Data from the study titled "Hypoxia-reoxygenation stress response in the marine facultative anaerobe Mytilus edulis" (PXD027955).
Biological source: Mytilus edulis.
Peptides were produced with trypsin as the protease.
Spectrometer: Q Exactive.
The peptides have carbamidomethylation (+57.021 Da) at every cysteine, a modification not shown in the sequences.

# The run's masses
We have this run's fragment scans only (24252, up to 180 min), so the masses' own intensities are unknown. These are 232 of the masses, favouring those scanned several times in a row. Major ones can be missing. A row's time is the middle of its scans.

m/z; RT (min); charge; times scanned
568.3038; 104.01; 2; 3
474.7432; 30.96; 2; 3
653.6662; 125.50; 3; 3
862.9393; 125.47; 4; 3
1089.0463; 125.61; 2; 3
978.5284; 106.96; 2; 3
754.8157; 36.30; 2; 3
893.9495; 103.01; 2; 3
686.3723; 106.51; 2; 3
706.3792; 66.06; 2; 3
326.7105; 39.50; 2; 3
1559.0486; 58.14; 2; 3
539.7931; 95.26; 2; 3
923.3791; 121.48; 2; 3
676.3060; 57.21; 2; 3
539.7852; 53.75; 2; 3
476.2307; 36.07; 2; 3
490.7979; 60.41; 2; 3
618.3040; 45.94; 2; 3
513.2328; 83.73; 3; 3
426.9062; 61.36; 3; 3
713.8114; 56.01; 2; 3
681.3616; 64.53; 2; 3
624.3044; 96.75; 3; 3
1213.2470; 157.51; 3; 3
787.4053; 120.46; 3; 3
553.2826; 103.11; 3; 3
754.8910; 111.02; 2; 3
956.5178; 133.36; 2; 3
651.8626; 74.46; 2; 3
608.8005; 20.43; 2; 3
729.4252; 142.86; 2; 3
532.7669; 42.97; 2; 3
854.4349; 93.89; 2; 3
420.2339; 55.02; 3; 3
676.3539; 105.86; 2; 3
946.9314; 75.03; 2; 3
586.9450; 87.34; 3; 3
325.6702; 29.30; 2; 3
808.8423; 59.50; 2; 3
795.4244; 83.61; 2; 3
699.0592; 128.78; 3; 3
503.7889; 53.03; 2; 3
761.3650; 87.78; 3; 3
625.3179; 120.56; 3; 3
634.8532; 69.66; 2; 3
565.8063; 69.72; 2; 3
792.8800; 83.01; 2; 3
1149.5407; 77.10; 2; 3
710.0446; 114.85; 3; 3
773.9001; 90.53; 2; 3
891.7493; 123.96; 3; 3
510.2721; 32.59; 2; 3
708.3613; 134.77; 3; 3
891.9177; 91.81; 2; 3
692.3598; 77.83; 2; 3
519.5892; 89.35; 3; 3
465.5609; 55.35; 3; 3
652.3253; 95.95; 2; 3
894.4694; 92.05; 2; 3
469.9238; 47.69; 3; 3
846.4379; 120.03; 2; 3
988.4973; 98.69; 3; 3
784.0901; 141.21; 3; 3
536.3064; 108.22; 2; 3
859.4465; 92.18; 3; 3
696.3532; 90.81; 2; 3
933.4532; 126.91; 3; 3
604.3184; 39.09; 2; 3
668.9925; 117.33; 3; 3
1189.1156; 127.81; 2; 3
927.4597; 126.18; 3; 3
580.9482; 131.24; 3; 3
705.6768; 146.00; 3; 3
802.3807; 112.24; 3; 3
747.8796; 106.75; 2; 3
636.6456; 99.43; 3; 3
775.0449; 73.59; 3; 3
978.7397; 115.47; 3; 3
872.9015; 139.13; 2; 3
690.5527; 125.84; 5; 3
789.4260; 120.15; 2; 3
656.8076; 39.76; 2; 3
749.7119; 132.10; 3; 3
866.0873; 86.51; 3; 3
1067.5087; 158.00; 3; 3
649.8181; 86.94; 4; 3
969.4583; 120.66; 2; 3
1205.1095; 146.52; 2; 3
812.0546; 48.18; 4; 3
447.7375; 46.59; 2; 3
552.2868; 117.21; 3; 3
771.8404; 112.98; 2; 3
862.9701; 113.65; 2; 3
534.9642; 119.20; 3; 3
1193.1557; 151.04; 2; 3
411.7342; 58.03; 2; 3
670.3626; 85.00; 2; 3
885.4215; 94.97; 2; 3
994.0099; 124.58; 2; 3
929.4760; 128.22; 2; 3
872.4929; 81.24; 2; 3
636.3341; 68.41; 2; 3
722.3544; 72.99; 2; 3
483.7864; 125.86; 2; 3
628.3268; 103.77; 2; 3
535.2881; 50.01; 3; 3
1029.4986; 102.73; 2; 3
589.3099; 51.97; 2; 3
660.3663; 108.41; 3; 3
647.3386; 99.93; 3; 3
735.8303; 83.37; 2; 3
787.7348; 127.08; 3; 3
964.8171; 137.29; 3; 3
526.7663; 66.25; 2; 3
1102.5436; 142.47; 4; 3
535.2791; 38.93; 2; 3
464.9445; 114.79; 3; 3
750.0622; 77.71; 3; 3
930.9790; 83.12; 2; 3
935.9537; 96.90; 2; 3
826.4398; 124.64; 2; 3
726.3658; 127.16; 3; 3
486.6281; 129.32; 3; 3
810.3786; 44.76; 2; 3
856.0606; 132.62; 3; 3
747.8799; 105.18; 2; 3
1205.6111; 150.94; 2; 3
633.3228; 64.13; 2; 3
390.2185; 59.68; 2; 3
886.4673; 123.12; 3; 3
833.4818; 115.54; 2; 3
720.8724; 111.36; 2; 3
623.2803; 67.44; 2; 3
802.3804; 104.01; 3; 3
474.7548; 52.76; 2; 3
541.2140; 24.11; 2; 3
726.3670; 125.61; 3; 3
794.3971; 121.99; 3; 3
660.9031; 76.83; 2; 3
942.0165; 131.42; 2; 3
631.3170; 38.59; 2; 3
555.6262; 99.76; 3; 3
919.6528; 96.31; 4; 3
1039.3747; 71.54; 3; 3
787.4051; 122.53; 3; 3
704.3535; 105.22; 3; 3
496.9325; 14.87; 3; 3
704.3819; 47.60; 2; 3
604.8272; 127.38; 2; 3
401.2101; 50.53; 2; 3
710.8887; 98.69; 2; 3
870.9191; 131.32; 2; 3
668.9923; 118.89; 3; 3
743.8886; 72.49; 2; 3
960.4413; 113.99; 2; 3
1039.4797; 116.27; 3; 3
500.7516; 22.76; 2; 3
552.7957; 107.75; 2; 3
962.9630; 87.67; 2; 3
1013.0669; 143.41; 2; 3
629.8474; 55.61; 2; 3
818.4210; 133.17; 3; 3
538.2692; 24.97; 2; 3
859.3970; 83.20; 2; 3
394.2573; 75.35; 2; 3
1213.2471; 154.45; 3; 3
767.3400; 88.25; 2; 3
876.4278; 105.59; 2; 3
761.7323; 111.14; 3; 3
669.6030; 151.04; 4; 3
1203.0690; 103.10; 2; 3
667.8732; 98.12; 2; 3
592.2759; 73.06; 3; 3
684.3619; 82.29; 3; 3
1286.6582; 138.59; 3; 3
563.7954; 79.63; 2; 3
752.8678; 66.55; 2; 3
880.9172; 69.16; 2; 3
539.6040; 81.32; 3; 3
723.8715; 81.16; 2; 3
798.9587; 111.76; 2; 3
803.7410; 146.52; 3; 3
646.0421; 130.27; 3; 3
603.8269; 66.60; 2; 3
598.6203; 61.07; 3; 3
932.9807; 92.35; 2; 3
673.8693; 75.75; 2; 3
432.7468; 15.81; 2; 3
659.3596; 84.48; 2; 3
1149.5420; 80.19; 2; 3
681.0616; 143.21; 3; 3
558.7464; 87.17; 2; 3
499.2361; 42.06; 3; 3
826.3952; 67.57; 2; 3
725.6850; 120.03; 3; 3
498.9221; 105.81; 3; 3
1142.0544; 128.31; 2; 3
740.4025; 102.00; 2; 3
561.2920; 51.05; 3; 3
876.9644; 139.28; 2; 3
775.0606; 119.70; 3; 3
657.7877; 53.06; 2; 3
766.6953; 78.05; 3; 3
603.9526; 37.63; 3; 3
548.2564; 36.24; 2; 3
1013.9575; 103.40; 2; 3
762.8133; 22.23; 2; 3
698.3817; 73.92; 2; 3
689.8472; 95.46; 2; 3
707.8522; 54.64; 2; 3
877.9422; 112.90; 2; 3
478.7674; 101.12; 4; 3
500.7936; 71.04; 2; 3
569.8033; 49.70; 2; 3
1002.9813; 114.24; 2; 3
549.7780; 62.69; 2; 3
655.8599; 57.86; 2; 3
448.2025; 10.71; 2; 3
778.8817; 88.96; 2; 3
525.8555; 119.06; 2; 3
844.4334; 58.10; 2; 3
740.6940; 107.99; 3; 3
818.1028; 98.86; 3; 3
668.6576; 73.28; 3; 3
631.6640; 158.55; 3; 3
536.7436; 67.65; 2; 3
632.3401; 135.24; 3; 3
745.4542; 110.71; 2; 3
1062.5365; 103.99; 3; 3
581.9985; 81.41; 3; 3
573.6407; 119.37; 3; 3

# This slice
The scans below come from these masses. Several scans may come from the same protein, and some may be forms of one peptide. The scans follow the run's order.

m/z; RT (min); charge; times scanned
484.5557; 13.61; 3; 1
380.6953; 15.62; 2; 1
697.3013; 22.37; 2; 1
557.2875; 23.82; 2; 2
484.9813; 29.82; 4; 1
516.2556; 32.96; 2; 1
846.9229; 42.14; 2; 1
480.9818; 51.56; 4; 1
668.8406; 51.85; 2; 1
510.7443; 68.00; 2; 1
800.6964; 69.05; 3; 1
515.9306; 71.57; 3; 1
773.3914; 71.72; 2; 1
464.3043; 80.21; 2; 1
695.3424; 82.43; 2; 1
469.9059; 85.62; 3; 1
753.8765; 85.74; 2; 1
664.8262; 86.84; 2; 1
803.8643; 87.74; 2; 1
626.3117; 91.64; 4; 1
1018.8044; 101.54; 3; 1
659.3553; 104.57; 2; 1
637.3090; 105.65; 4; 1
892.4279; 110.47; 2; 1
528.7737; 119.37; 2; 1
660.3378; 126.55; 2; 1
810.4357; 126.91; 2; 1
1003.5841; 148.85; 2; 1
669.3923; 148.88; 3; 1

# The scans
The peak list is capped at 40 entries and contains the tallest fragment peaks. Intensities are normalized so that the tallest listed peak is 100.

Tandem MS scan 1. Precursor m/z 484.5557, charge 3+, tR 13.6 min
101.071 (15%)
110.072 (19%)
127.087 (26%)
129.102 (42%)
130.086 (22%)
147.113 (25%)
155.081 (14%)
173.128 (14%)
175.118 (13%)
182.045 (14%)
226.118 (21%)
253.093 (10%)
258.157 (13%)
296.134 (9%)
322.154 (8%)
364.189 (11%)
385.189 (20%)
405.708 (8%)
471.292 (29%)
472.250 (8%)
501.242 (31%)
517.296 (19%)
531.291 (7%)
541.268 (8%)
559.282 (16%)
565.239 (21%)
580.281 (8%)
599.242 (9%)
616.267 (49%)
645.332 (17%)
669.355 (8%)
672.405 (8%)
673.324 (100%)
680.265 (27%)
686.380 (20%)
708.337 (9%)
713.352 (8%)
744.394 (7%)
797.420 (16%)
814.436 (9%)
What each peak is:
m/z 175.12: y(1)
m/z 322.15: y(2)
m/z 565.24: y(4)
m/z 680.27: y(5)
m/z 472.25: b(4)
m/z 559.28: b(5)
m/z 673.32: b(6)
m/z 258.16: y(2)-64
m/z 501.24: y(4)-64
m/z 616.27: y(5)-64
m/z 127.09: b(2)-17^2
m/z 541.27: b(5)-18
m/z 531.29: a(5)
m/z 645.33: a(6)
Interpretation: LRDSSNVDNEM(ox)R
Estimated confidence: secure, 99%

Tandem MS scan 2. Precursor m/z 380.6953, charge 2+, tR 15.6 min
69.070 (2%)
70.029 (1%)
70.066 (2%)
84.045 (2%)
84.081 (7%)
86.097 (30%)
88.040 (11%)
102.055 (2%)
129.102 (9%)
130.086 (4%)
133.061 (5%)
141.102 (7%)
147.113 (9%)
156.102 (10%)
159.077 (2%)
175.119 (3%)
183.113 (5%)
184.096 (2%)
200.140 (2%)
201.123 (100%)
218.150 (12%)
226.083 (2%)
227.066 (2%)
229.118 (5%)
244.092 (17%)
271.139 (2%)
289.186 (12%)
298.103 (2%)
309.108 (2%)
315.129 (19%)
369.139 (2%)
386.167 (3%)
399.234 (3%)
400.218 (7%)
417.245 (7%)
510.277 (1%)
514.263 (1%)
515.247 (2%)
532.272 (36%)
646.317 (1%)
What each peak is:
m/z 147.11: y(1)
m/z 218.15: y(2)
m/z 289.19: y(3)
m/z 417.25: y(4)
m/z 532.27: y(5)
m/z 229.12: b(2)
m/z 129.10: y(1)-18
m/z 130.09: y(1)-17
m/z 200.14: y(2)-18
m/z 399.23: y(4)-18
m/z 400.22: y(4)-17
m/z 514.26: y(5)-18
m/z 515.25: y(5)-17
m/z 88.04: a(1)
m/z 201.12: a(2)
m/z 244.09: internal-DQ
m/z 271.14: internal-QAA
m/z 315.13: internal-DQA
m/z 386.17: internal-DQAA
m/z 84.05: imm. Q-17
m/z 84.08: imm. K-17
m/z 86.10: imm. L/I
Interpretation: DIDQAAK
Estimated confidence: secure, 99%

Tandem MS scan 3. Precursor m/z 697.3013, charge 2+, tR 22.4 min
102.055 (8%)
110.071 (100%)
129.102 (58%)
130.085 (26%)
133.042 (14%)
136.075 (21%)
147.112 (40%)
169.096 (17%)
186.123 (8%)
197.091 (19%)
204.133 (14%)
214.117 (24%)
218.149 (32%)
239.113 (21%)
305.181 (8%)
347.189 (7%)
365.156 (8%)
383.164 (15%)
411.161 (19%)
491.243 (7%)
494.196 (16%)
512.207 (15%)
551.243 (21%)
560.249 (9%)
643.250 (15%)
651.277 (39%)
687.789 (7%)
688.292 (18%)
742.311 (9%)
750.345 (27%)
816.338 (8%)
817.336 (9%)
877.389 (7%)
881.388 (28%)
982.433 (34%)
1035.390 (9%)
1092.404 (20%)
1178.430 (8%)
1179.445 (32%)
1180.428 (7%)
What each peak is:
m/z 147.11: y(1)
m/z 218.15: y(2)
m/z 347.19: y(3)
m/z 651.28: y(6)
m/z 750.35: y(7)
m/z 881.39: y(8)
m/z 982.43: y(9)
m/z 560.25: y(10)^2
m/z 411.16: b(4)
m/z 512.21: b(5)
m/z 643.25: b(6)
m/z 742.31: b(7)
m/z 129.10: y(1)-18
m/z 130.09: y(1)-17
m/z 551.24: y(10)-18^2
m/z 494.20: b(5)-18
m/z 383.16: a(4)
m/z 687.79: p-18^2
m/z 688.29: p-17^2
m/z 239.11: internal-TH
m/z 102.06: imm. E
m/z 110.07: imm. H
m/z 133.04: imm. C(cam)
Interpretation: DGTHTMVSGCEAK isolated at M+1
Estimated confidence: secure, 99%

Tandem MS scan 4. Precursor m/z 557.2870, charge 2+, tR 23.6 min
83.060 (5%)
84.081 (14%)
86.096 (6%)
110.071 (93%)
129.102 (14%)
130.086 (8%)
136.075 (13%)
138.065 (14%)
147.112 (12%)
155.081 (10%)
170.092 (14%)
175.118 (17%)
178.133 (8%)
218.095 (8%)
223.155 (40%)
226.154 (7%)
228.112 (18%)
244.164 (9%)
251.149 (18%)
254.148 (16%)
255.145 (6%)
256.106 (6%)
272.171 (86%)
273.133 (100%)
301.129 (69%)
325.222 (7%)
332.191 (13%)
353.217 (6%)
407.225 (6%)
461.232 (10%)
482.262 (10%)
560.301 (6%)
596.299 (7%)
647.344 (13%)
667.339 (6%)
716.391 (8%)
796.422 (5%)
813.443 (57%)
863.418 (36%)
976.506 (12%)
What each peak is:
m/z 147.11: y(1)
m/z 332.19: y(3)
m/z 461.23: y(4)
m/z 560.30: y(5)
m/z 716.39: y(7)
m/z 813.44: y(8)
m/z 407.23: y(8)^2
m/z 976.51: y(9)
m/z 301.13: b(2)
m/z 129.10: y(1)-18
m/z 130.09: y(1)-17
m/z 796.42: y(8)-17
m/z 273.13: a(2)
m/z 155.08: internal-PG
m/z 254.15: internal-PGV
m/z 353.22: internal-PGVV
m/z 482.26: internal-PGVVE
m/z 596.30: internal-PGVVEN
m/z 84.08: imm. K-17
m/z 110.07: imm. H
m/z 136.08: imm. Y
Interpretation: HYPGVVENAK
Estimated confidence: secure, 99%

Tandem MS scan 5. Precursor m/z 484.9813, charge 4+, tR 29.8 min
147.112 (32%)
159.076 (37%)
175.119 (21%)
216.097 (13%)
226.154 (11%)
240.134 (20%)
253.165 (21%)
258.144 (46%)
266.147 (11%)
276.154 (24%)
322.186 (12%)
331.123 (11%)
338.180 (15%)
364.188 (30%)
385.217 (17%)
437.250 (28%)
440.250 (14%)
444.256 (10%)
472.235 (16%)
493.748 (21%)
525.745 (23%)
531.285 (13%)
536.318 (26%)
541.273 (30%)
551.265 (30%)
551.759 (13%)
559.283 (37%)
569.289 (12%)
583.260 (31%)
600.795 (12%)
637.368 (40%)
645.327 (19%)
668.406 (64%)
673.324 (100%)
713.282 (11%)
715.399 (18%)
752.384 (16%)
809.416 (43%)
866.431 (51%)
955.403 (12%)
What each peak is:
m/z 147.11: y(1)
m/z 276.15: y(2)
m/z 525.75: y(8)^2
m/z 583.26: y(9)^2
m/z 385.22: b(3)
m/z 559.28: b(5)
m/z 673.32: b(6)
m/z 258.14: y(2)-18
m/z 493.75: y(8)-64^2
m/z 253.17: b(2)-17
m/z 541.27: b(5)-18
m/z 531.29: a(5)
m/z 645.33: a(6)
Interpretation: LRDSSNVDNEM(ox)RDIEK
Estimated confidence: probable, 90%

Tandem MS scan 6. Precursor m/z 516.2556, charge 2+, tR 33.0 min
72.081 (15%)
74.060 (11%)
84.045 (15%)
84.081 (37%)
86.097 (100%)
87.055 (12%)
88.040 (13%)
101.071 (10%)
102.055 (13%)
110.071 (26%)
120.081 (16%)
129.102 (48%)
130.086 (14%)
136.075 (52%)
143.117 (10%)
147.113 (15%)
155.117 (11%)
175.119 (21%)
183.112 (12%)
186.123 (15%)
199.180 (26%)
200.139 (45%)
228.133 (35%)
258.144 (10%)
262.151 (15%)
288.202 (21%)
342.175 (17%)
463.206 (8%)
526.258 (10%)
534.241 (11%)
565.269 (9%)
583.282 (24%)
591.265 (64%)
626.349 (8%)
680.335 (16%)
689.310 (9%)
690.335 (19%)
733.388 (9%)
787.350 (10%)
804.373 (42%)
What each peak is:
m/z 175.12: y(1)
m/z 463.21: y(4)
m/z 534.24: y(5)
m/z 591.27: y(6)
m/z 690.34: y(7)
m/z 804.37: y(8)
m/z 228.13: b(2)
m/z 342.18: b(3)
m/z 787.35: y(8)-17
m/z 87.06: a(1)
m/z 200.14: a(2)
m/z 72.08: imm. V
m/z 86.10: imm. L/I
Interpretation: NLNVGAACGR
Estimated confidence: secure, 99%

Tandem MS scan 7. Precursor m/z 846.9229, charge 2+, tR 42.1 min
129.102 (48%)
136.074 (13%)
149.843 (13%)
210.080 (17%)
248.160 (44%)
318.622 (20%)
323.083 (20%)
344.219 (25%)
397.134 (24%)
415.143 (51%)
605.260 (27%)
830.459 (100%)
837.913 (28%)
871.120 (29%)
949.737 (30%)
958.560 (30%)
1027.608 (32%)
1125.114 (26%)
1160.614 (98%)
What each peak is:
m/z 248.16: y(2)
m/z 830.46: y(8)
m/z 958.56: y(9)
m/z 1160.61: y(11)
m/z 129.10: y(1)-18
m/z 415.14: b(4)-18
m/z 837.91: p-17^2
Interpretation: EDTSVSDKPSAVEVTK isolated at M+1
Estimated confidence: probable, 90%

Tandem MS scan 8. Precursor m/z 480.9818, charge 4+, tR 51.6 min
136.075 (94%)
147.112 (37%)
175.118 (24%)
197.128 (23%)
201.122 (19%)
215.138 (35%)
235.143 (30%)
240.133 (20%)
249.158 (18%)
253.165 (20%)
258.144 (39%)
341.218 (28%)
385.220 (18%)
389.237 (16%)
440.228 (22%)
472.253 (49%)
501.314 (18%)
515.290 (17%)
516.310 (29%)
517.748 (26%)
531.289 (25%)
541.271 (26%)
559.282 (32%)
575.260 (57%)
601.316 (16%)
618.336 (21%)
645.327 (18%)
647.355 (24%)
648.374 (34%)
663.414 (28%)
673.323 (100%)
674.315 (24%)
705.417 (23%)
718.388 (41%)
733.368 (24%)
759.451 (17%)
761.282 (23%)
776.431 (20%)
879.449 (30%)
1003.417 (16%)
Compared with scan 5, the neutral mass is about 16.00 Da lighter. The peaks in common include scan 5's b(3), b(5), b(6) and y(1). Moved by the same mass, divided by the ion's charge: that scan's y(8)^2 to 517.75, y(9)^2 to 575.26.
What each peak is:
m/z 147.11: y(1)
m/z 389.24: y(3)
m/z 517.75: y(8)^2
m/z 575.26: y(9)^2
m/z 385.22: b(3)
m/z 472.25: b(4)
m/z 559.28: b(5)
m/z 673.32: b(6)
m/z 258.14: y(2)-18
m/z 253.17: b(2)-17
m/z 541.27: b(5)-18
m/z 531.29: a(5)
m/z 645.33: a(6)
Interpretation: LRDSSNVDNEMRDIEK
Estimated confidence: secure, 99%

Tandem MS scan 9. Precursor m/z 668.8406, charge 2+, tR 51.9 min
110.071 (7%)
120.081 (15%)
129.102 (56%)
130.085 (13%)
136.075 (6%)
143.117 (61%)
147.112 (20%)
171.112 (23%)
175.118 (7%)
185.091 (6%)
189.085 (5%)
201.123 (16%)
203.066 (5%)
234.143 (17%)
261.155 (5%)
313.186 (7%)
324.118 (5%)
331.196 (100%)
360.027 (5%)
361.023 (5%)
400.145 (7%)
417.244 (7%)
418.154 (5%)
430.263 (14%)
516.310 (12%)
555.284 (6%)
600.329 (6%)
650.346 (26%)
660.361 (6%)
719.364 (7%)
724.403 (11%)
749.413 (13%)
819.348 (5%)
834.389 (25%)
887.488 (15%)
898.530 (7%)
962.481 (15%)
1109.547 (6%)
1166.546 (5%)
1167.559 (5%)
What each peak is:
m/z 147.11: y(1)
m/z 234.14: y(2)
m/z 331.20: y(3)
m/z 430.26: y(4)
m/z 650.35: y(6)
m/z 749.41: y(7)
m/z 1166.55: y(11)
m/z 171.11: b(2)
m/z 129.10: y(1)-18
m/z 130.09: y(1)-17
m/z 313.19: y(3)-18
m/z 143.12: a(2)
m/z 185.09: internal-PS
m/z 201.12: internal-TV
m/z 203.07: internal-SD
m/z 418.15: internal-SDNT
m/z 136.08: imm. Y
m/z 1167.56: y(11)+i
Interpretation: AVSDNTVGYVPSK
Estimated confidence: secure, 99%

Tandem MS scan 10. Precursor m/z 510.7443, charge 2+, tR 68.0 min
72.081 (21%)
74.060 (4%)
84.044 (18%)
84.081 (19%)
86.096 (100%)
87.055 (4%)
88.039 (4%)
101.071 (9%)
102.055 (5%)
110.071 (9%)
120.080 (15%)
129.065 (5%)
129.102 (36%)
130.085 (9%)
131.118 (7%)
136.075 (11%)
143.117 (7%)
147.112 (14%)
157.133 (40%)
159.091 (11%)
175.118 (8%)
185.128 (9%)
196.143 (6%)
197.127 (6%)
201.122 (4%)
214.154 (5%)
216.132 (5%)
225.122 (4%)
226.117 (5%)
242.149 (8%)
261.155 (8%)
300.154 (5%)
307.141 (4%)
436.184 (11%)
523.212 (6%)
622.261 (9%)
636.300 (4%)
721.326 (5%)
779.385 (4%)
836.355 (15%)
What each peak is:
m/z 147.11: y(1)
m/z 436.18: y(3)
m/z 622.26: y(4)
m/z 721.33: y(5)
m/z 836.36: y(6)
m/z 185.13: b(2)
m/z 300.15: b(3)
m/z 129.10: y(1)-18
m/z 130.09: y(1)-17
m/z 157.13: a(2)
m/z 72.08: imm. V
m/z 84.04: imm. E-18
m/z 84.08: imm. K-17
m/z 86.10: imm. L/I
m/z 88.04: imm. D
m/z 102.06: imm. E
m/z 159.09: imm. W
Interpretation: AIDVWCEK
Estimated confidence: secure, 99%

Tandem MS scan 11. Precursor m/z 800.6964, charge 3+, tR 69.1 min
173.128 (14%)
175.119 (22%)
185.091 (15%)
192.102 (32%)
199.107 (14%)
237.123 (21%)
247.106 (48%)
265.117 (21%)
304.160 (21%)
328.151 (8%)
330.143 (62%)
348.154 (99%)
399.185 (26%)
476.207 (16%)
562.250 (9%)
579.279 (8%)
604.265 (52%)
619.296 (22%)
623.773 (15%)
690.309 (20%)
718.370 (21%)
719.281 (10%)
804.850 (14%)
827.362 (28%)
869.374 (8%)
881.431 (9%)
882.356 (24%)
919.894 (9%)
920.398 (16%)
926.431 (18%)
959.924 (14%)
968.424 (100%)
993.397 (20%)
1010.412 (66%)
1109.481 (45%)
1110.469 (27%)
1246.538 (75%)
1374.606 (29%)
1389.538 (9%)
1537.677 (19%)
What each peak is:
m/z 175.12: y(1)
m/z 476.21: y(4)
m/z 604.27: y(5)
m/z 882.36: y(7)
m/z 1010.41: y(8)
m/z 1109.48: y(9)
m/z 1246.54: y(10)
m/z 623.77: y(10)^2
m/z 1374.61: y(11)
m/z 804.85: y(13)^2
m/z 869.37: y(14)^2
m/z 919.89: y(15)^2
m/z 968.42: y(16)^2
m/z 265.12: b(2)
m/z 247.11: b(2)-18
m/z 348.15: b(3)-18
m/z 237.12: a(2)
m/z 199.11: internal-PT
m/z 328.15: internal-PTE
m/z 399.19: internal-PTEA
m/z 562.25: internal-PTEAY
m/z 690.31: internal-PTEAYQ
m/z 920.40: y(15)^2+i
Interpretation: YTTVPTEAYQHVQYDQGEDR
Estimated confidence: secure, 99%

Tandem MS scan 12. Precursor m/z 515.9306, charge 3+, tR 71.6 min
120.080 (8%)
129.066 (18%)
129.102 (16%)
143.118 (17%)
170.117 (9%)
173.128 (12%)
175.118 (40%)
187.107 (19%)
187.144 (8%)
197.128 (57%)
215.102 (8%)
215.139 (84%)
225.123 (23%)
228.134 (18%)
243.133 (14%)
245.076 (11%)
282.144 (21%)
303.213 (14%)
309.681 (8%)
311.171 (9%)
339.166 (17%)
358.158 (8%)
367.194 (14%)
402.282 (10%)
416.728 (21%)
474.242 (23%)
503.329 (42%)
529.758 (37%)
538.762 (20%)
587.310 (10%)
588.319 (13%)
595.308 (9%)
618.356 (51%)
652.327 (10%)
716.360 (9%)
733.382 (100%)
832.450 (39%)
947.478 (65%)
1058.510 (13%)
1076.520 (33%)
What each peak is:
m/z 175.12: y(1)
m/z 303.21: y(2)
m/z 402.28: y(3)
m/z 503.33: y(4)
m/z 618.36: y(5)
m/z 309.68: y(5)^2
m/z 733.38: y(6)
m/z 367.19: y(6)^2
m/z 832.45: y(7)
m/z 416.73: y(7)^2
m/z 947.48: y(8)
m/z 474.24: y(8)^2
m/z 1076.52: y(9)
m/z 538.76: y(9)^2
m/z 595.31: y(10)^2
m/z 652.33: y(12)^2
m/z 243.13: b(2)
m/z 716.36: y(6)-17
m/z 1058.51: y(9)-18
m/z 529.76: y(9)-18^2
m/z 225.12: b(2)-18
m/z 282.14: b(3)-18
m/z 339.17: b(4)-18
m/z 215.14: a(2)
m/z 187.11: internal-DV-28
m/z 215.10: internal-DV
m/z 228.13: internal-IGG
m/z 245.08: internal-ED
m/z 358.16: internal-LED
Interpretation: EIGGLEDVDDTVKR
Estimated confidence: secure, 99%

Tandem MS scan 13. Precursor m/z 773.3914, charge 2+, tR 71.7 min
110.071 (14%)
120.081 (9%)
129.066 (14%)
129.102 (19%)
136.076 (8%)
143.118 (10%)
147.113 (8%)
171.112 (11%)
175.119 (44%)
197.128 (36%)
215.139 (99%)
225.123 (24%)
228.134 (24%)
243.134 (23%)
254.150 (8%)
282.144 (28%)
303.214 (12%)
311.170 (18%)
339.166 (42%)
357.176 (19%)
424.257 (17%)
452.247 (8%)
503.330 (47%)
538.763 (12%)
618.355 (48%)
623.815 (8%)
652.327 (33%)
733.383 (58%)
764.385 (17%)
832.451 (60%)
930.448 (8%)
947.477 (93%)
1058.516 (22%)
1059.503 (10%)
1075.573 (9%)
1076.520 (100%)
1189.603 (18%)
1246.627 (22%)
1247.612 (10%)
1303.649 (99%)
The same neutral mass as scan 12, in a different charge state and at about the same time. The peaks in common include that scan's y(4), y(5), y(6), y(7), y(8), y(9), y(9)^2 and y(12)^2.
What each peak is:
m/z 175.12: y(1)
m/z 303.21: y(2)
m/z 503.33: y(4)
m/z 618.36: y(5)
m/z 733.38: y(6)
m/z 832.45: y(7)
m/z 947.48: y(8)
m/z 1076.52: y(9)
m/z 538.76: y(9)^2
m/z 1189.60: y(10)
m/z 1246.63: y(11)
m/z 623.82: y(11)^2
m/z 1303.65: y(12)
m/z 652.33: y(12)^2
m/z 243.13: b(2)
m/z 357.18: b(4)
m/z 930.45: y(8)-17
m/z 1058.52: y(9)-18
m/z 1059.50: y(9)-17
m/z 225.12: b(2)-18
m/z 282.14: b(3)-18
m/z 339.17: b(4)-18
m/z 452.25: b(5)-18
m/z 215.14: a(2)
m/z 764.39: p-18^2
m/z 143.12: internal-IG-28
m/z 171.11: internal-IG
m/z 228.13: internal-IGG
Interpretation: EIGGLEDVDDTVKR
Estimated confidence: secure, 99%

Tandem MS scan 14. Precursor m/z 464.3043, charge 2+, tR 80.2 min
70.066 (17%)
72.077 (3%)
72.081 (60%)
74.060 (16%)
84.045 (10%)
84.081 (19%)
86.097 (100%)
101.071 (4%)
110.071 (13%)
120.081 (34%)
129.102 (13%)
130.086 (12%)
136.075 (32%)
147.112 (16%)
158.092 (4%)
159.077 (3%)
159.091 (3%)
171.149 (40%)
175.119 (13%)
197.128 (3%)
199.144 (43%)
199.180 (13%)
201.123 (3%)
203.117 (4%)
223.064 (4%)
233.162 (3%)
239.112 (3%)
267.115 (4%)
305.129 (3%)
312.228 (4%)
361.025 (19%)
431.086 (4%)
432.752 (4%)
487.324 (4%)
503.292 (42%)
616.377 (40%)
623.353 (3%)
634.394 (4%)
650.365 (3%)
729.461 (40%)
What each peak is:
m/z 175.12: y(1)
m/z 503.29: y(5)
m/z 616.38: y(6)
m/z 729.46: y(7)
m/z 199.14: b(2)
m/z 312.23: b(3)
m/z 158.09: y(1)-17
m/z 171.15: a(2)
m/z 159.08: internal-TG
m/z 72.08: imm. V
m/z 74.06: imm. T
m/z 86.10: imm. L/I
Interpretation: VVILGLTGR
Estimated confidence: secure, 98%

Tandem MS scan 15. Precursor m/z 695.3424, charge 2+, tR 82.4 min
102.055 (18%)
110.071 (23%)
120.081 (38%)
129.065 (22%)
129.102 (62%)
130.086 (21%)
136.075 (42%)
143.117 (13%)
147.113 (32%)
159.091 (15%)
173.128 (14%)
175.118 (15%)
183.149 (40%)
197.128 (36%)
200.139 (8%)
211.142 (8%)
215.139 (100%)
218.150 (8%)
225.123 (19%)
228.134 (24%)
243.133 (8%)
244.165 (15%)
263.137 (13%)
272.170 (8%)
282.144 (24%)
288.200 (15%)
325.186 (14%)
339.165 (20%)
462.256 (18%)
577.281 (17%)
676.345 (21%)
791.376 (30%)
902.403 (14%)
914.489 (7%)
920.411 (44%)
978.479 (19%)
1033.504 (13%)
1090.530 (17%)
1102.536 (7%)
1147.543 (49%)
Relative to scan 13, the neutral mass is about 156.10 Da lighter. The peaks in common include scan 13's b(2). Shifted by that mass: that scan's y(2) to 147.11 (y(1) here), y(5) to 462.26 (y(4) here), y(6) to 577.28 (y(5) here), y(7) to 676.35 (y(6) here), y(8) to 791.38 (y(7) here).
What each peak is:
m/z 147.11: y(1)
m/z 462.26: y(4)
m/z 577.28: y(5)
m/z 676.35: y(6)
m/z 791.38: y(7)
m/z 920.41: y(8)
m/z 1033.50: y(9)
m/z 1090.53: y(10)
m/z 1147.54: y(11)
m/z 243.13: b(2)
m/z 129.10: y(1)-18
m/z 130.09: y(1)-17
m/z 902.40: y(8)-18
m/z 225.12: b(2)-18
m/z 282.14: b(3)-18
m/z 339.17: b(4)-18
m/z 102.06: a(1)
m/z 215.14: a(2)
m/z 228.13: internal-IGG
Interpretation: EIGGLEDVDDTVK
Estimated confidence: secure, 99%

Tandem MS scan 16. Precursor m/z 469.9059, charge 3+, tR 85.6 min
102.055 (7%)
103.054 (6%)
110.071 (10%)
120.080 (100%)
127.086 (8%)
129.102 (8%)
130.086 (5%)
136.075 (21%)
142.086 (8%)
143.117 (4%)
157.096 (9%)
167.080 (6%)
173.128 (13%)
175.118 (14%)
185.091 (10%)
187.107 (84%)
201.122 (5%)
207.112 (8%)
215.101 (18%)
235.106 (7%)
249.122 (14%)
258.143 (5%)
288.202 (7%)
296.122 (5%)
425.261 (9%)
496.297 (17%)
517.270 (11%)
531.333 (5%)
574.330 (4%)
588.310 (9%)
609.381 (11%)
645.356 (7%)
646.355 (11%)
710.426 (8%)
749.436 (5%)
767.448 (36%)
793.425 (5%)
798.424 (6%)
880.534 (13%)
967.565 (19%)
What each peak is:
m/z 574.33: y(4)
m/z 798.42: y(6)
m/z 129.10: y(1)-18
m/z 130.09: y(1)-17
m/z 258.14: y(2)-17
m/z 249.12: a(2)
m/z 102.06: imm. E
m/z 110.07: imm. H
m/z 120.08: imm. F
m/z 136.08: imm. Y
Interpretation: FEYAVSHWLQK
Estimated confidence: uncertain, 60%
Competing matches: another sequence or form (uncertain, 40%)

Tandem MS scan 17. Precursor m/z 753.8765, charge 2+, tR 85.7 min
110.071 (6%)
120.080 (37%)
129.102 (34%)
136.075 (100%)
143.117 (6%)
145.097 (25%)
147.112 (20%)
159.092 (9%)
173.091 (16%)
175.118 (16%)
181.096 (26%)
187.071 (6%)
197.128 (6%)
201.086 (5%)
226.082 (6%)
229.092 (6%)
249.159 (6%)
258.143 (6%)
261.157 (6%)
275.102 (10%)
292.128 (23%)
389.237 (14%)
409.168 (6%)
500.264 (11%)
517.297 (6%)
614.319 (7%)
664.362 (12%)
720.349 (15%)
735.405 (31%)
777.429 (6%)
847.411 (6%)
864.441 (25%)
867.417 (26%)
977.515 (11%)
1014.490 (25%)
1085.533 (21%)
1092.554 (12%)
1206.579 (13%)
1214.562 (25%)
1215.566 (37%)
What each peak is:
m/z 147.11: y(1)
m/z 389.24: y(3)
m/z 517.30: y(4)
m/z 664.36: y(5)
m/z 735.41: y(6)
m/z 864.44: y(7)
m/z 977.52: y(8)
m/z 1092.55: y(9)
m/z 1206.58: y(10)
m/z 173.09: b(2)
m/z 129.10: y(1)-18
m/z 258.14: y(2)-18
m/z 500.26: y(4)-17
m/z 847.41: y(7)-17
m/z 1214.56: b(11)-17
m/z 145.10: a(2)
m/z 120.08: imm. F
m/z 1215.57: b(11)-17+i
Interpretation: TAQNDLEAFQLEK
Estimated confidence: secure, 99%

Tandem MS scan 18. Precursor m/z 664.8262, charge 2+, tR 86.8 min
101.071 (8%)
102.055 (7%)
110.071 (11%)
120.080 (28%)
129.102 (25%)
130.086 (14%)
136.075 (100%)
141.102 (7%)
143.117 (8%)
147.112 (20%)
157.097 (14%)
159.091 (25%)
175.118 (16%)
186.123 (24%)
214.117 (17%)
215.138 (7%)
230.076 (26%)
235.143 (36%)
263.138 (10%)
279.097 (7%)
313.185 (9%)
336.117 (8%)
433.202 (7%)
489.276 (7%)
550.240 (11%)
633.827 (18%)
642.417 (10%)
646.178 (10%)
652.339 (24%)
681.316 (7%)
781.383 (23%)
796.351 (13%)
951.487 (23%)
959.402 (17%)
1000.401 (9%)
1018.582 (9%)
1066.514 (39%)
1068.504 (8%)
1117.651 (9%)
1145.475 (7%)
What each peak is:
m/z 175.12: y(1)
m/z 489.28: y(4)
m/z 652.34: y(5)
m/z 781.38: y(6)
m/z 951.49: y(8)
m/z 1066.51: y(9)
m/z 263.14: b(2)
m/z 235.14: a(2)
m/z 279.10: internal-YD
m/z 336.12: internal-YDG
m/z 102.06: imm. E
m/z 136.08: imm. Y
Interpretation: VYDGLEYLNSR
Estimated confidence: secure, 99%

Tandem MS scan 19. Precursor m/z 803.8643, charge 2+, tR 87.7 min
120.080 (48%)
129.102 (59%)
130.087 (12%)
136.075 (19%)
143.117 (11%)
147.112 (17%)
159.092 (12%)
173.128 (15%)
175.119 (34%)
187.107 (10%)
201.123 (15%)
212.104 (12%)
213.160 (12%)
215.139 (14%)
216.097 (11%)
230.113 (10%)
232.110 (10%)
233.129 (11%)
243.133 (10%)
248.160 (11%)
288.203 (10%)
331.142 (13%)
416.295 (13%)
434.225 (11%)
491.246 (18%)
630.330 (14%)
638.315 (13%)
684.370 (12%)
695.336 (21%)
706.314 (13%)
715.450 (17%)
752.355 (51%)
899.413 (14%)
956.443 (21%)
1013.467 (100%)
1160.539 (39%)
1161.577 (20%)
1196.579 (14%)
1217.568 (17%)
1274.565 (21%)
What each peak is:
m/z 147.11: y(1)
m/z 248.16: y(2)
m/z 434.23: y(4)
m/z 491.25: y(5)
m/z 638.32: y(6)
m/z 695.34: y(7)
m/z 752.36: y(8)
m/z 899.41: y(9)
m/z 956.44: y(10)
m/z 1013.47: y(11)
m/z 1160.54: y(12)
m/z 1217.57: y(13)
m/z 1274.57: y(14)
m/z 129.10: y(1)-18
m/z 130.09: y(1)-17
m/z 216.10: internal-TGG
m/z 120.08: imm. F
Interpretation: GSSTGGFGGFGGFGGETK
Estimated confidence: secure, 99%

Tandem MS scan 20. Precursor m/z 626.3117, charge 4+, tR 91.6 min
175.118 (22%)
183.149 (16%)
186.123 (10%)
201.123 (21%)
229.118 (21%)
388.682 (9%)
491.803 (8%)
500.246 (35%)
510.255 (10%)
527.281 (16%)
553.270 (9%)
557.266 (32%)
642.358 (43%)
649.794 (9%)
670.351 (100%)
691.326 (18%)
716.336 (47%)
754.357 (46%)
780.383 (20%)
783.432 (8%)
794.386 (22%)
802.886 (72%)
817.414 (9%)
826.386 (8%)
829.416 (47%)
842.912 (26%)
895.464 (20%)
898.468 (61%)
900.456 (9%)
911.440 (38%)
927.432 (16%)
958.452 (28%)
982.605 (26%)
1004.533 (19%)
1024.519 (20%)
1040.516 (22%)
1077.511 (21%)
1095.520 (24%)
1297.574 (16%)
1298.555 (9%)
What each peak is:
m/z 175.12: y(1)
m/z 553.27: y(4)
m/z 716.34: y(5)
m/z 829.42: y(6)
m/z 958.45: y(7)
m/z 1095.52: y(8)
m/z 1297.57: y(10)
m/z 754.36: y(12)^2
m/z 802.89: y(13)^2
m/z 500.25: b(4)
m/z 557.27: b(5)
m/z 670.35: b(6)
m/z 783.43: b(7)
m/z 898.47: b(8)
m/z 1077.51: y(8)-18
m/z 642.36: a(6)
m/z 201.12: internal-LS
m/z 229.12: internal-LD
m/z 510.26: internal-PPLSD
Interpretation: VREDGLLDPPLSDHEIYTNYR
Estimated confidence: secure, 99%

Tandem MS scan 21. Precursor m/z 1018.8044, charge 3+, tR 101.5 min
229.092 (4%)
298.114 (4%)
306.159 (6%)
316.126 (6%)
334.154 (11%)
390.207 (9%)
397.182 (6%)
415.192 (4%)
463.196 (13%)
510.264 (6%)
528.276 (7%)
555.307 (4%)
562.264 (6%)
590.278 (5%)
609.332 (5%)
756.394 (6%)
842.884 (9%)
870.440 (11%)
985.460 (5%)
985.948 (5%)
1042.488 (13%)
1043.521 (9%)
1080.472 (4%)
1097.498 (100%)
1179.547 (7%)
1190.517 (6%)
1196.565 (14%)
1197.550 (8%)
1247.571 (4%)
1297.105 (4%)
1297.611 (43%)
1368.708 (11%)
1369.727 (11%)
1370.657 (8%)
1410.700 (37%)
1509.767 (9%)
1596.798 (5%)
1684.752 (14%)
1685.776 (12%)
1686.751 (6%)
What each peak is:
m/z 756.39: y(6)
m/z 870.44: y(7)
m/z 985.46: y(8)
m/z 1042.49: y(9)
m/z 1179.55: y(10)
m/z 590.28: y(10)^2
m/z 1684.75: y(15)
m/z 842.88: y(15)^2
m/z 1190.52: y(22)^2
m/z 334.15: b(2)
m/z 463.20: b(3)
m/z 562.26: b(4)
m/z 528.28: y(4)-17
m/z 306.16: a(2)
Interpretation: FWEVISGEHGIDPTGSYHGDNPNQLER
Estimated confidence: probable, 90%
Apparently also in the isolation window: LVNNSVITVPAYFNDSQR (2+), giving y(3) 390.21, y(9) 1097.50, y(10) 1196.57, y(11) 1297.61, y(12) 1410.70, y(13) 1509.77, y(14) 1596.80

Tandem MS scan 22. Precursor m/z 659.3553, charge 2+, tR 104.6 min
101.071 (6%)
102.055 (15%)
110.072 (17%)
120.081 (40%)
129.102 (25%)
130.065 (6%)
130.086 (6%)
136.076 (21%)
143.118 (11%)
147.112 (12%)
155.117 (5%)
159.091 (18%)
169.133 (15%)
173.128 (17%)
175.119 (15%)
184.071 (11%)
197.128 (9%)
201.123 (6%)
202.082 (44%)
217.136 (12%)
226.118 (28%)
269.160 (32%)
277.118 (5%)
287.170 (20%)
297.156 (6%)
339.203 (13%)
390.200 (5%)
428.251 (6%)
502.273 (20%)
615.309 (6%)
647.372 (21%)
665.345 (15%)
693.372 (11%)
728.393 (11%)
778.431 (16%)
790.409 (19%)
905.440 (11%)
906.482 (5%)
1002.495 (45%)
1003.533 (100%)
What each peak is:
m/z 147.11: y(1)
m/z 665.35: y(5)
m/z 778.43: y(6)
m/z 906.48: y(7)
m/z 1003.53: y(8)
m/z 502.27: y(8)^2
m/z 202.08: b(3)
m/z 129.10: y(1)-18
m/z 130.09: y(1)-17
m/z 184.07: b(3)-18
m/z 297.16: b(4)-18
m/z 339.20: internal-IPQ
m/z 390.20: internal-LFE
m/z 615.31: internal-PQLFE
m/z 728.39: internal-PQLFEL
m/z 101.07: imm. Q
m/z 102.06: imm. E
m/z 120.08: imm. F
Interpretation: GGSIPQLFELEK
Estimated confidence: secure, 99%

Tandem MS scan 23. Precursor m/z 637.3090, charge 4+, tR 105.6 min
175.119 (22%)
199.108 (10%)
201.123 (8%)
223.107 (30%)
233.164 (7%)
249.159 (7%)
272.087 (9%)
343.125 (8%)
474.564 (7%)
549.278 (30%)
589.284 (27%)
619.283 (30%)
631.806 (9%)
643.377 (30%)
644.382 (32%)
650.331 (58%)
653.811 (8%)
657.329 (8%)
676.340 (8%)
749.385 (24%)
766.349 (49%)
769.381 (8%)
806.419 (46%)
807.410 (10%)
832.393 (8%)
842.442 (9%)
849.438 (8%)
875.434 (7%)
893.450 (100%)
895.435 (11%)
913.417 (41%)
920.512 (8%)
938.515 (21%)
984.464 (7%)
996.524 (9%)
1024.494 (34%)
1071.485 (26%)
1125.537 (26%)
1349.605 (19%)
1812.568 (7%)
What each peak is:
m/z 175.12: y(1)
m/z 549.28: y(4)
m/z 650.33: y(5)
m/z 749.39: y(6)
m/z 806.42: y(7)
m/z 893.45: y(8)
m/z 1024.49: y(9)
m/z 1125.54: y(10)
m/z 631.81: y(11)^2
m/z 1349.61: y(12)
m/z 199.11: b(2)
m/z 474.56: b(13)^3
m/z 875.43: y(8)-18
m/z 201.12: internal-VT
Interpretation: TPSYGDLNHLVSHTMSGVTTCLR
Estimated confidence: secure, 99%

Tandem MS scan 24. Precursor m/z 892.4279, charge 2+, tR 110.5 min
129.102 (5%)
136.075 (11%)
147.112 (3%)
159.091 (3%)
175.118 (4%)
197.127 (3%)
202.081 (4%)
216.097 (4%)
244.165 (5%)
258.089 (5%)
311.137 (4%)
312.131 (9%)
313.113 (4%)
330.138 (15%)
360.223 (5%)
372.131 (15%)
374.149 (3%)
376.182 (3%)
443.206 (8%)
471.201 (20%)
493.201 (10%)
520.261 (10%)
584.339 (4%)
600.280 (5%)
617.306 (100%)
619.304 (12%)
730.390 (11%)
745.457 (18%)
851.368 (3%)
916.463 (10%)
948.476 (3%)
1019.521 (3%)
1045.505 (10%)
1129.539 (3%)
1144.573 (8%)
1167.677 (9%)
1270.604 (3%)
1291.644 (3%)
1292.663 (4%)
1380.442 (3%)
What each peak is:
m/z 147.11: y(1)
m/z 360.22: y(3)
m/z 617.31: y(5)
m/z 730.39: y(6)
m/z 916.46: y(7)
m/z 1045.51: y(8)
m/z 1144.57: y(9)
m/z 1291.64: y(10)
m/z 202.08: b(2)
m/z 330.14: b(3)
m/z 493.20: b(4)
m/z 129.10: y(1)-18
m/z 600.28: y(5)-17
m/z 312.13: b(3)-18
m/z 313.11: b(3)-17
m/z 216.10: internal-SQ
m/z 258.09: internal-PC
m/z 311.14: internal-YF
m/z 372.13: internal-PCN
m/z 374.15: internal-CNV
m/z 376.18: internal-FVE
m/z 471.20: internal-PCNV
m/z 136.08: imm. Y
m/z 159.09: imm. W
Interpretation: NSQYFVEWIPCNVK
Estimated confidence: secure, 99%

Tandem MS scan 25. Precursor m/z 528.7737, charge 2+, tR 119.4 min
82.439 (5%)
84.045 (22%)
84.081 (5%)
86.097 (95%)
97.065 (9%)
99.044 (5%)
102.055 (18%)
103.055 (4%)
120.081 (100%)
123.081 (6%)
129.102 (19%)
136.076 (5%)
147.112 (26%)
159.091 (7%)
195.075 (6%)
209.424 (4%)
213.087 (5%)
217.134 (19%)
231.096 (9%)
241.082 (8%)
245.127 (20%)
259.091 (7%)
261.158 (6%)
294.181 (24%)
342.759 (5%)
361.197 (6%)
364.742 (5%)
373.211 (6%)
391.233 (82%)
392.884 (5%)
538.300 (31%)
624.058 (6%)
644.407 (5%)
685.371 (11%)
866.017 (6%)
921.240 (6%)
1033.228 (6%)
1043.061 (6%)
What each peak is:
m/z 147.11: y(1)
m/z 294.18: y(2)
m/z 391.23: y(3)
m/z 538.30: y(4)
m/z 685.37: y(5)
m/z 259.09: b(2)
m/z 129.10: y(1)-18
m/z 241.08: b(2)-18
m/z 102.06: a(1)
m/z 231.10: a(2)
m/z 217.13: internal-FP-28
m/z 245.13: internal-FP
m/z 261.16: internal-LF
m/z 84.05: imm. E-18
m/z 84.08: imm. K-17
m/z 86.10: imm. L/I
m/z 120.08: imm. F
Interpretation: EELFFPFK
Estimated confidence: secure, 99%

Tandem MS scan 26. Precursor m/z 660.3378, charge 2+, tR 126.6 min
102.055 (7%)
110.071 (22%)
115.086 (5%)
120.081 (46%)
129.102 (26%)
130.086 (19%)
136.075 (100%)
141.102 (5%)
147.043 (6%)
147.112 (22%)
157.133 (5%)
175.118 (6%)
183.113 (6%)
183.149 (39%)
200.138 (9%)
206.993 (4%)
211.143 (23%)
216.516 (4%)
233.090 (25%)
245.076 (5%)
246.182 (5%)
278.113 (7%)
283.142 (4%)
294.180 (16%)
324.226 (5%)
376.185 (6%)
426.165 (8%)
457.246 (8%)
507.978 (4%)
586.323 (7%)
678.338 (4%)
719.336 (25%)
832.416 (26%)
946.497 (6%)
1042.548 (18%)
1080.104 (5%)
What each peak is:
m/z 147.11: y(1)
m/z 294.18: y(2)
m/z 457.25: y(3)
m/z 719.34: y(5)
m/z 832.42: y(6)
m/z 1042.55: y(8)
m/z 278.11: b(2)
m/z 129.10: y(1)-18
m/z 130.09: y(1)-17
m/z 183.15: internal-PL-28
m/z 211.14: internal-PL
m/z 324.23: internal-PLI
m/z 376.19: internal-IFD
m/z 426.17: internal-FDY
m/z 586.32: internal-PLIFD
m/z 120.08: imm. F
m/z 136.08: imm. Y
Interpretation: YNPLIFDYFK
Estimated confidence: secure, 99%

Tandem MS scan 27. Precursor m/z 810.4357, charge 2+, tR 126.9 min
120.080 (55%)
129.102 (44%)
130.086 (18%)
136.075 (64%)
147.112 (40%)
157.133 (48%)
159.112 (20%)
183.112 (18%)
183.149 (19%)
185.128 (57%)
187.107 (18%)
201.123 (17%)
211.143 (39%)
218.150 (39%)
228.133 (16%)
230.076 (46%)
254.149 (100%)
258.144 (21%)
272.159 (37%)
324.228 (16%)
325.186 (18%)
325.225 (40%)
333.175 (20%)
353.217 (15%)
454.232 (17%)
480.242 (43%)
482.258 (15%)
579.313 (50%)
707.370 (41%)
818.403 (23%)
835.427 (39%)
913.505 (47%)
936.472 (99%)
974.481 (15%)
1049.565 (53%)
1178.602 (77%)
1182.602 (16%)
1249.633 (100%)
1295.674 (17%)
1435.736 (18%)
What each peak is:
m/z 147.11: y(1)
m/z 218.15: y(2)
m/z 333.18: y(3)
m/z 480.24: y(4)
m/z 579.31: y(5)
m/z 707.37: y(6)
m/z 835.43: y(7)
m/z 936.47: y(8)
m/z 1049.57: y(9)
m/z 1178.60: y(10)
m/z 1249.63: y(11)
m/z 1435.74: y(13)
m/z 185.13: b(2)
m/z 272.16: b(3)
m/z 913.51: b(9)
m/z 129.10: y(1)-18
m/z 130.09: y(1)-17
m/z 201.12: y(2)-17
m/z 818.40: y(7)-17
m/z 254.15: b(3)-18
m/z 353.22: b(4)-18
m/z 157.13: a(2)
m/z 159.11: internal-SV-28
m/z 187.11: internal-SV
m/z 228.13: internal-QV
m/z 258.14: internal-SVA
m/z 120.08: imm. F
Interpretation: ALSVAELTQQVFDAK
Estimated confidence: secure, 99%

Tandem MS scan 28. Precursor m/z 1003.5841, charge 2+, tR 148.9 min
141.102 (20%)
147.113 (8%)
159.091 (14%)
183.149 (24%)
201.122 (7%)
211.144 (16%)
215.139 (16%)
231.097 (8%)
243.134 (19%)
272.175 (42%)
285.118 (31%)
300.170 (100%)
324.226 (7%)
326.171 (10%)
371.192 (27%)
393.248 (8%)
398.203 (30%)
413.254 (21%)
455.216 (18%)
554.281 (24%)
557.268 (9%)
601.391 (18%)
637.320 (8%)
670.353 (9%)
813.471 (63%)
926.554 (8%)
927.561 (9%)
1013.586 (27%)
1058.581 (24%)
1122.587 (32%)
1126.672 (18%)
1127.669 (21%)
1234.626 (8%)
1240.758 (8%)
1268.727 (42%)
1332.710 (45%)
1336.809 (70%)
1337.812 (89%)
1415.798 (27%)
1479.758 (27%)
What each peak is:
m/z 147.11: y(1)
m/z 601.39: y(5)
m/z 813.47: y(7)
m/z 926.55: y(8)
m/z 1013.59: y(9)
m/z 1126.67: y(10)
m/z 1336.81: y(12)
m/z 300.17: b(2)
m/z 413.25: b(3)
m/z 670.35: b(5)
m/z 272.18: a(2)
m/z 324.23: internal-PIL
m/z 326.17: internal-LPD
m/z 371.19: internal-LEQ
m/z 455.22: internal-PDLE
m/z 554.28: internal-PDLEV
m/z 557.27: internal-WLEQ
m/z 159.09: imm. W
m/z 927.56: y(8)+i
m/z 1127.67: y(10)+i
m/z 1337.81: y(12)+i
Interpretation: IWLEQPILSLPDLEVLK
Estimated confidence: secure, 99%

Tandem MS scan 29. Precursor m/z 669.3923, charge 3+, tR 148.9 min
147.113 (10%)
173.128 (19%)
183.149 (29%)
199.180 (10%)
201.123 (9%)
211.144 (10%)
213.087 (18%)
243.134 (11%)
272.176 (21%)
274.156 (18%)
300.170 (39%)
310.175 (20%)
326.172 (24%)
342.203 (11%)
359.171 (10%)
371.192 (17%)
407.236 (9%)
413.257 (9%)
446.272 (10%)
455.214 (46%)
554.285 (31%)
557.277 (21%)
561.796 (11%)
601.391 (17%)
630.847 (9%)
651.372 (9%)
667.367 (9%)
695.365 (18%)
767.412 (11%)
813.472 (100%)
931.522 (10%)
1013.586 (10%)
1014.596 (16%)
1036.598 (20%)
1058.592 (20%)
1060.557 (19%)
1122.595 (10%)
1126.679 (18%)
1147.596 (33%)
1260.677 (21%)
The same neutral mass as scan 28, in a different charge state and at about the same time. Recurring here: that scan's b(2), b(3), y(1), y(5), y(7), y(9) and y(10).
What each peak is:
m/z 147.11: y(1)
m/z 601.39: y(5)
m/z 813.47: y(7)
m/z 407.24: y(7)^2
m/z 1013.59: y(9)
m/z 1126.68: y(10)
m/z 300.17: b(2)
m/z 413.26: b(3)
m/z 767.41: b(6)
m/z 272.18: a(2)
m/z 326.17: internal-LPD
m/z 342.20: internal-LEV
m/z 371.19: internal-LEQ
m/z 455.21: internal-PDLE
m/z 554.29: internal-PDLEV
m/z 667.37: internal-PDLEVL
Interpretation: IWLEQPILSLPDLEVLK
Estimated confidence: secure, 99%

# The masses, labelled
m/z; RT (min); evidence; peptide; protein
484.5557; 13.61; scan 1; LRDSSNVDNEM(ox)R; SLC2A13 (A0A8S3UT14)
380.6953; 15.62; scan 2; DIDQAAK; ATPase protein 9 (A0A8S3RS49)
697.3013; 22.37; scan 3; DGTHTMVSGCEAK isolated at M+1; LMAN2 (A0A8S3SWR3)
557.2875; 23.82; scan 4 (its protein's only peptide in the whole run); HYPGVVENAK; FUNDC1 (A0A8S3VQY7) (rests on one peptide)
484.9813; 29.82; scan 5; LRDSSNVDNEM(ox)RDIEK; SLC2A13 (A0A8S3UT14)
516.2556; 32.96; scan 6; NLNVGAACGR; chitin synthase (A0A8S3UN33)
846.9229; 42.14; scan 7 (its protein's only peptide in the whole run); EDTSVSDKPSAVEVTK isolated at M+1; Phosphatase and actin regulator (A0A8S3Q2Z7) (rests on one peptide)
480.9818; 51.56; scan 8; LRDSSNVDNEMRDIEK; SLC2A13 (A0A8S3UT14)
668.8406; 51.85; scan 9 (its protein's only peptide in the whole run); AVSDNTVGYVPSK; SH3 domain-containing protein (A0A8S3SPL3) (rests on one peptide)
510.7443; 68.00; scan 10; AIDVWCEK; Outer dynein arm-docking complex subunit 4 (A0A8S3RVX5)
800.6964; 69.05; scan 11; YTTVPTEAYQHVQYDQGEDR; chitin synthase (A0A8S3UN33)
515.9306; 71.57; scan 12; EIGGLEDVDDTVKR; Small ribosomal subunit protein uS15m (A0A8S3S193)
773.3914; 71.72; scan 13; EIGGLEDVDDTVKR; Small ribosomal subunit protein uS15m (A0A8S3S193)
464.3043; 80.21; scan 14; VVILGLTGR; glutamate synthase (ferredoxin) (A0A8S3QPV7)
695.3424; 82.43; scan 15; EIGGLEDVDDTVK; Small ribosomal subunit protein uS15m (A0A8S3S193)
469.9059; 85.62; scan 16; FEYAVSHWLQK (uncertain); chitin synthase (A0A8S3UN33), if the peptide is right
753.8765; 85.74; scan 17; TAQNDLEAFQLEK; CFAP44 (A0A8S3U6V3)
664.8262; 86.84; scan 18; VYDGLEYLNSR; Outer dynein arm-docking complex subunit 4 (A0A8S3RVX5)
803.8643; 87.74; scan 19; GSSTGGFGGFGGFGGETK; CFAP44 (A0A8S3U6V3)
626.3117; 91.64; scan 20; VREDGLLDPPLSDHEIYTNYR; glutamate synthase (ferredoxin) (A0A8S3QPV7)
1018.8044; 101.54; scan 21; FWEVISGEHGIDPTGSYHGDNPNQLER; Tubulin beta chain (A0A8S3SMX0)
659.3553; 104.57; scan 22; GGSIPQLFELEK; glutamate synthase (ferredoxin) (A0A8S3QPV7)
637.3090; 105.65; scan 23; TPSYGDLNHLVSHTMSGVTTCLR; Tubulin beta chain (A0A8S3SMX0)
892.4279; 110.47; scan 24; NSQYFVEWIPCNVK; Tubulin beta chain (A0A8S3SMX0)
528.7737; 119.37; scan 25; EELFFPFK; Small ribosomal subunit protein uS15m (A0A8S3S193)
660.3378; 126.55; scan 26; YNPLIFDYFK; glutamate synthase (ferredoxin) (A0A8S3QPV7)
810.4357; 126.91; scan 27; ALSVAELTQQVFDAK; Tubulin beta chain (A0A8S3SMX0)
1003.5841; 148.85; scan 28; IWLEQPILSLPDLEVLK; glutamate synthase (ferredoxin) (A0A8S3QPV7)
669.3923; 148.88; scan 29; IWLEQPILSLPDLEVLK; glutamate synthase (ferredoxin) (A0A8S3QPV7)

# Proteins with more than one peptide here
- Scans 1, 5 and 8: 2 peptides of SLC2A13 (MEDL_59130, A0A8S3UT14). These scans cover residues 225-240 of its 351 residues.
- Scans 6 and 11: 2 peptides of chitin synthase (MEDL_55860, A0A8S3UN33). These scans cover residues 360-369 and 427-446 of its 846 residues. Scan 16 may belong here too.
- Scans 10 and 18: 2 peptides of Outer dynein arm-docking complex subunit 4 (MEDL_26911, A0A8S3RVX5). These scans cover residues 274-284 and 424-431 of its 798 residues.
- Scans 12, 13, 15 and 25: 3 peptides of Small ribosomal subunit protein uS15m (MEDL_26192, A0A8S3S193). These scans cover residues 93-114 of its 323 residues.
- Scans 14, 20, 22, 26, 28 and 29: 5 peptides of glutamate synthase (ferredoxin) (MEDL_12458, A0A8S3QPV7). These scans cover residues 523-532, 575-591, 711-731, 1200-1211 and 1378-1386 of its 1528 residues.
- Scans 17 and 19: 2 peptides of CFAP44 (MEDL_50298, A0A8S3U6V3). These scans cover residues 989-1006 and 1283-1295 of its 1544 residues.
- Scans 21, 23, 24 and 27: 4 peptides of Tubulin beta chain (MEDL_33024, A0A8S3SMX0). These scans cover residues 20-46, 219-241, 283-297 and 337-350 of its 451 residues.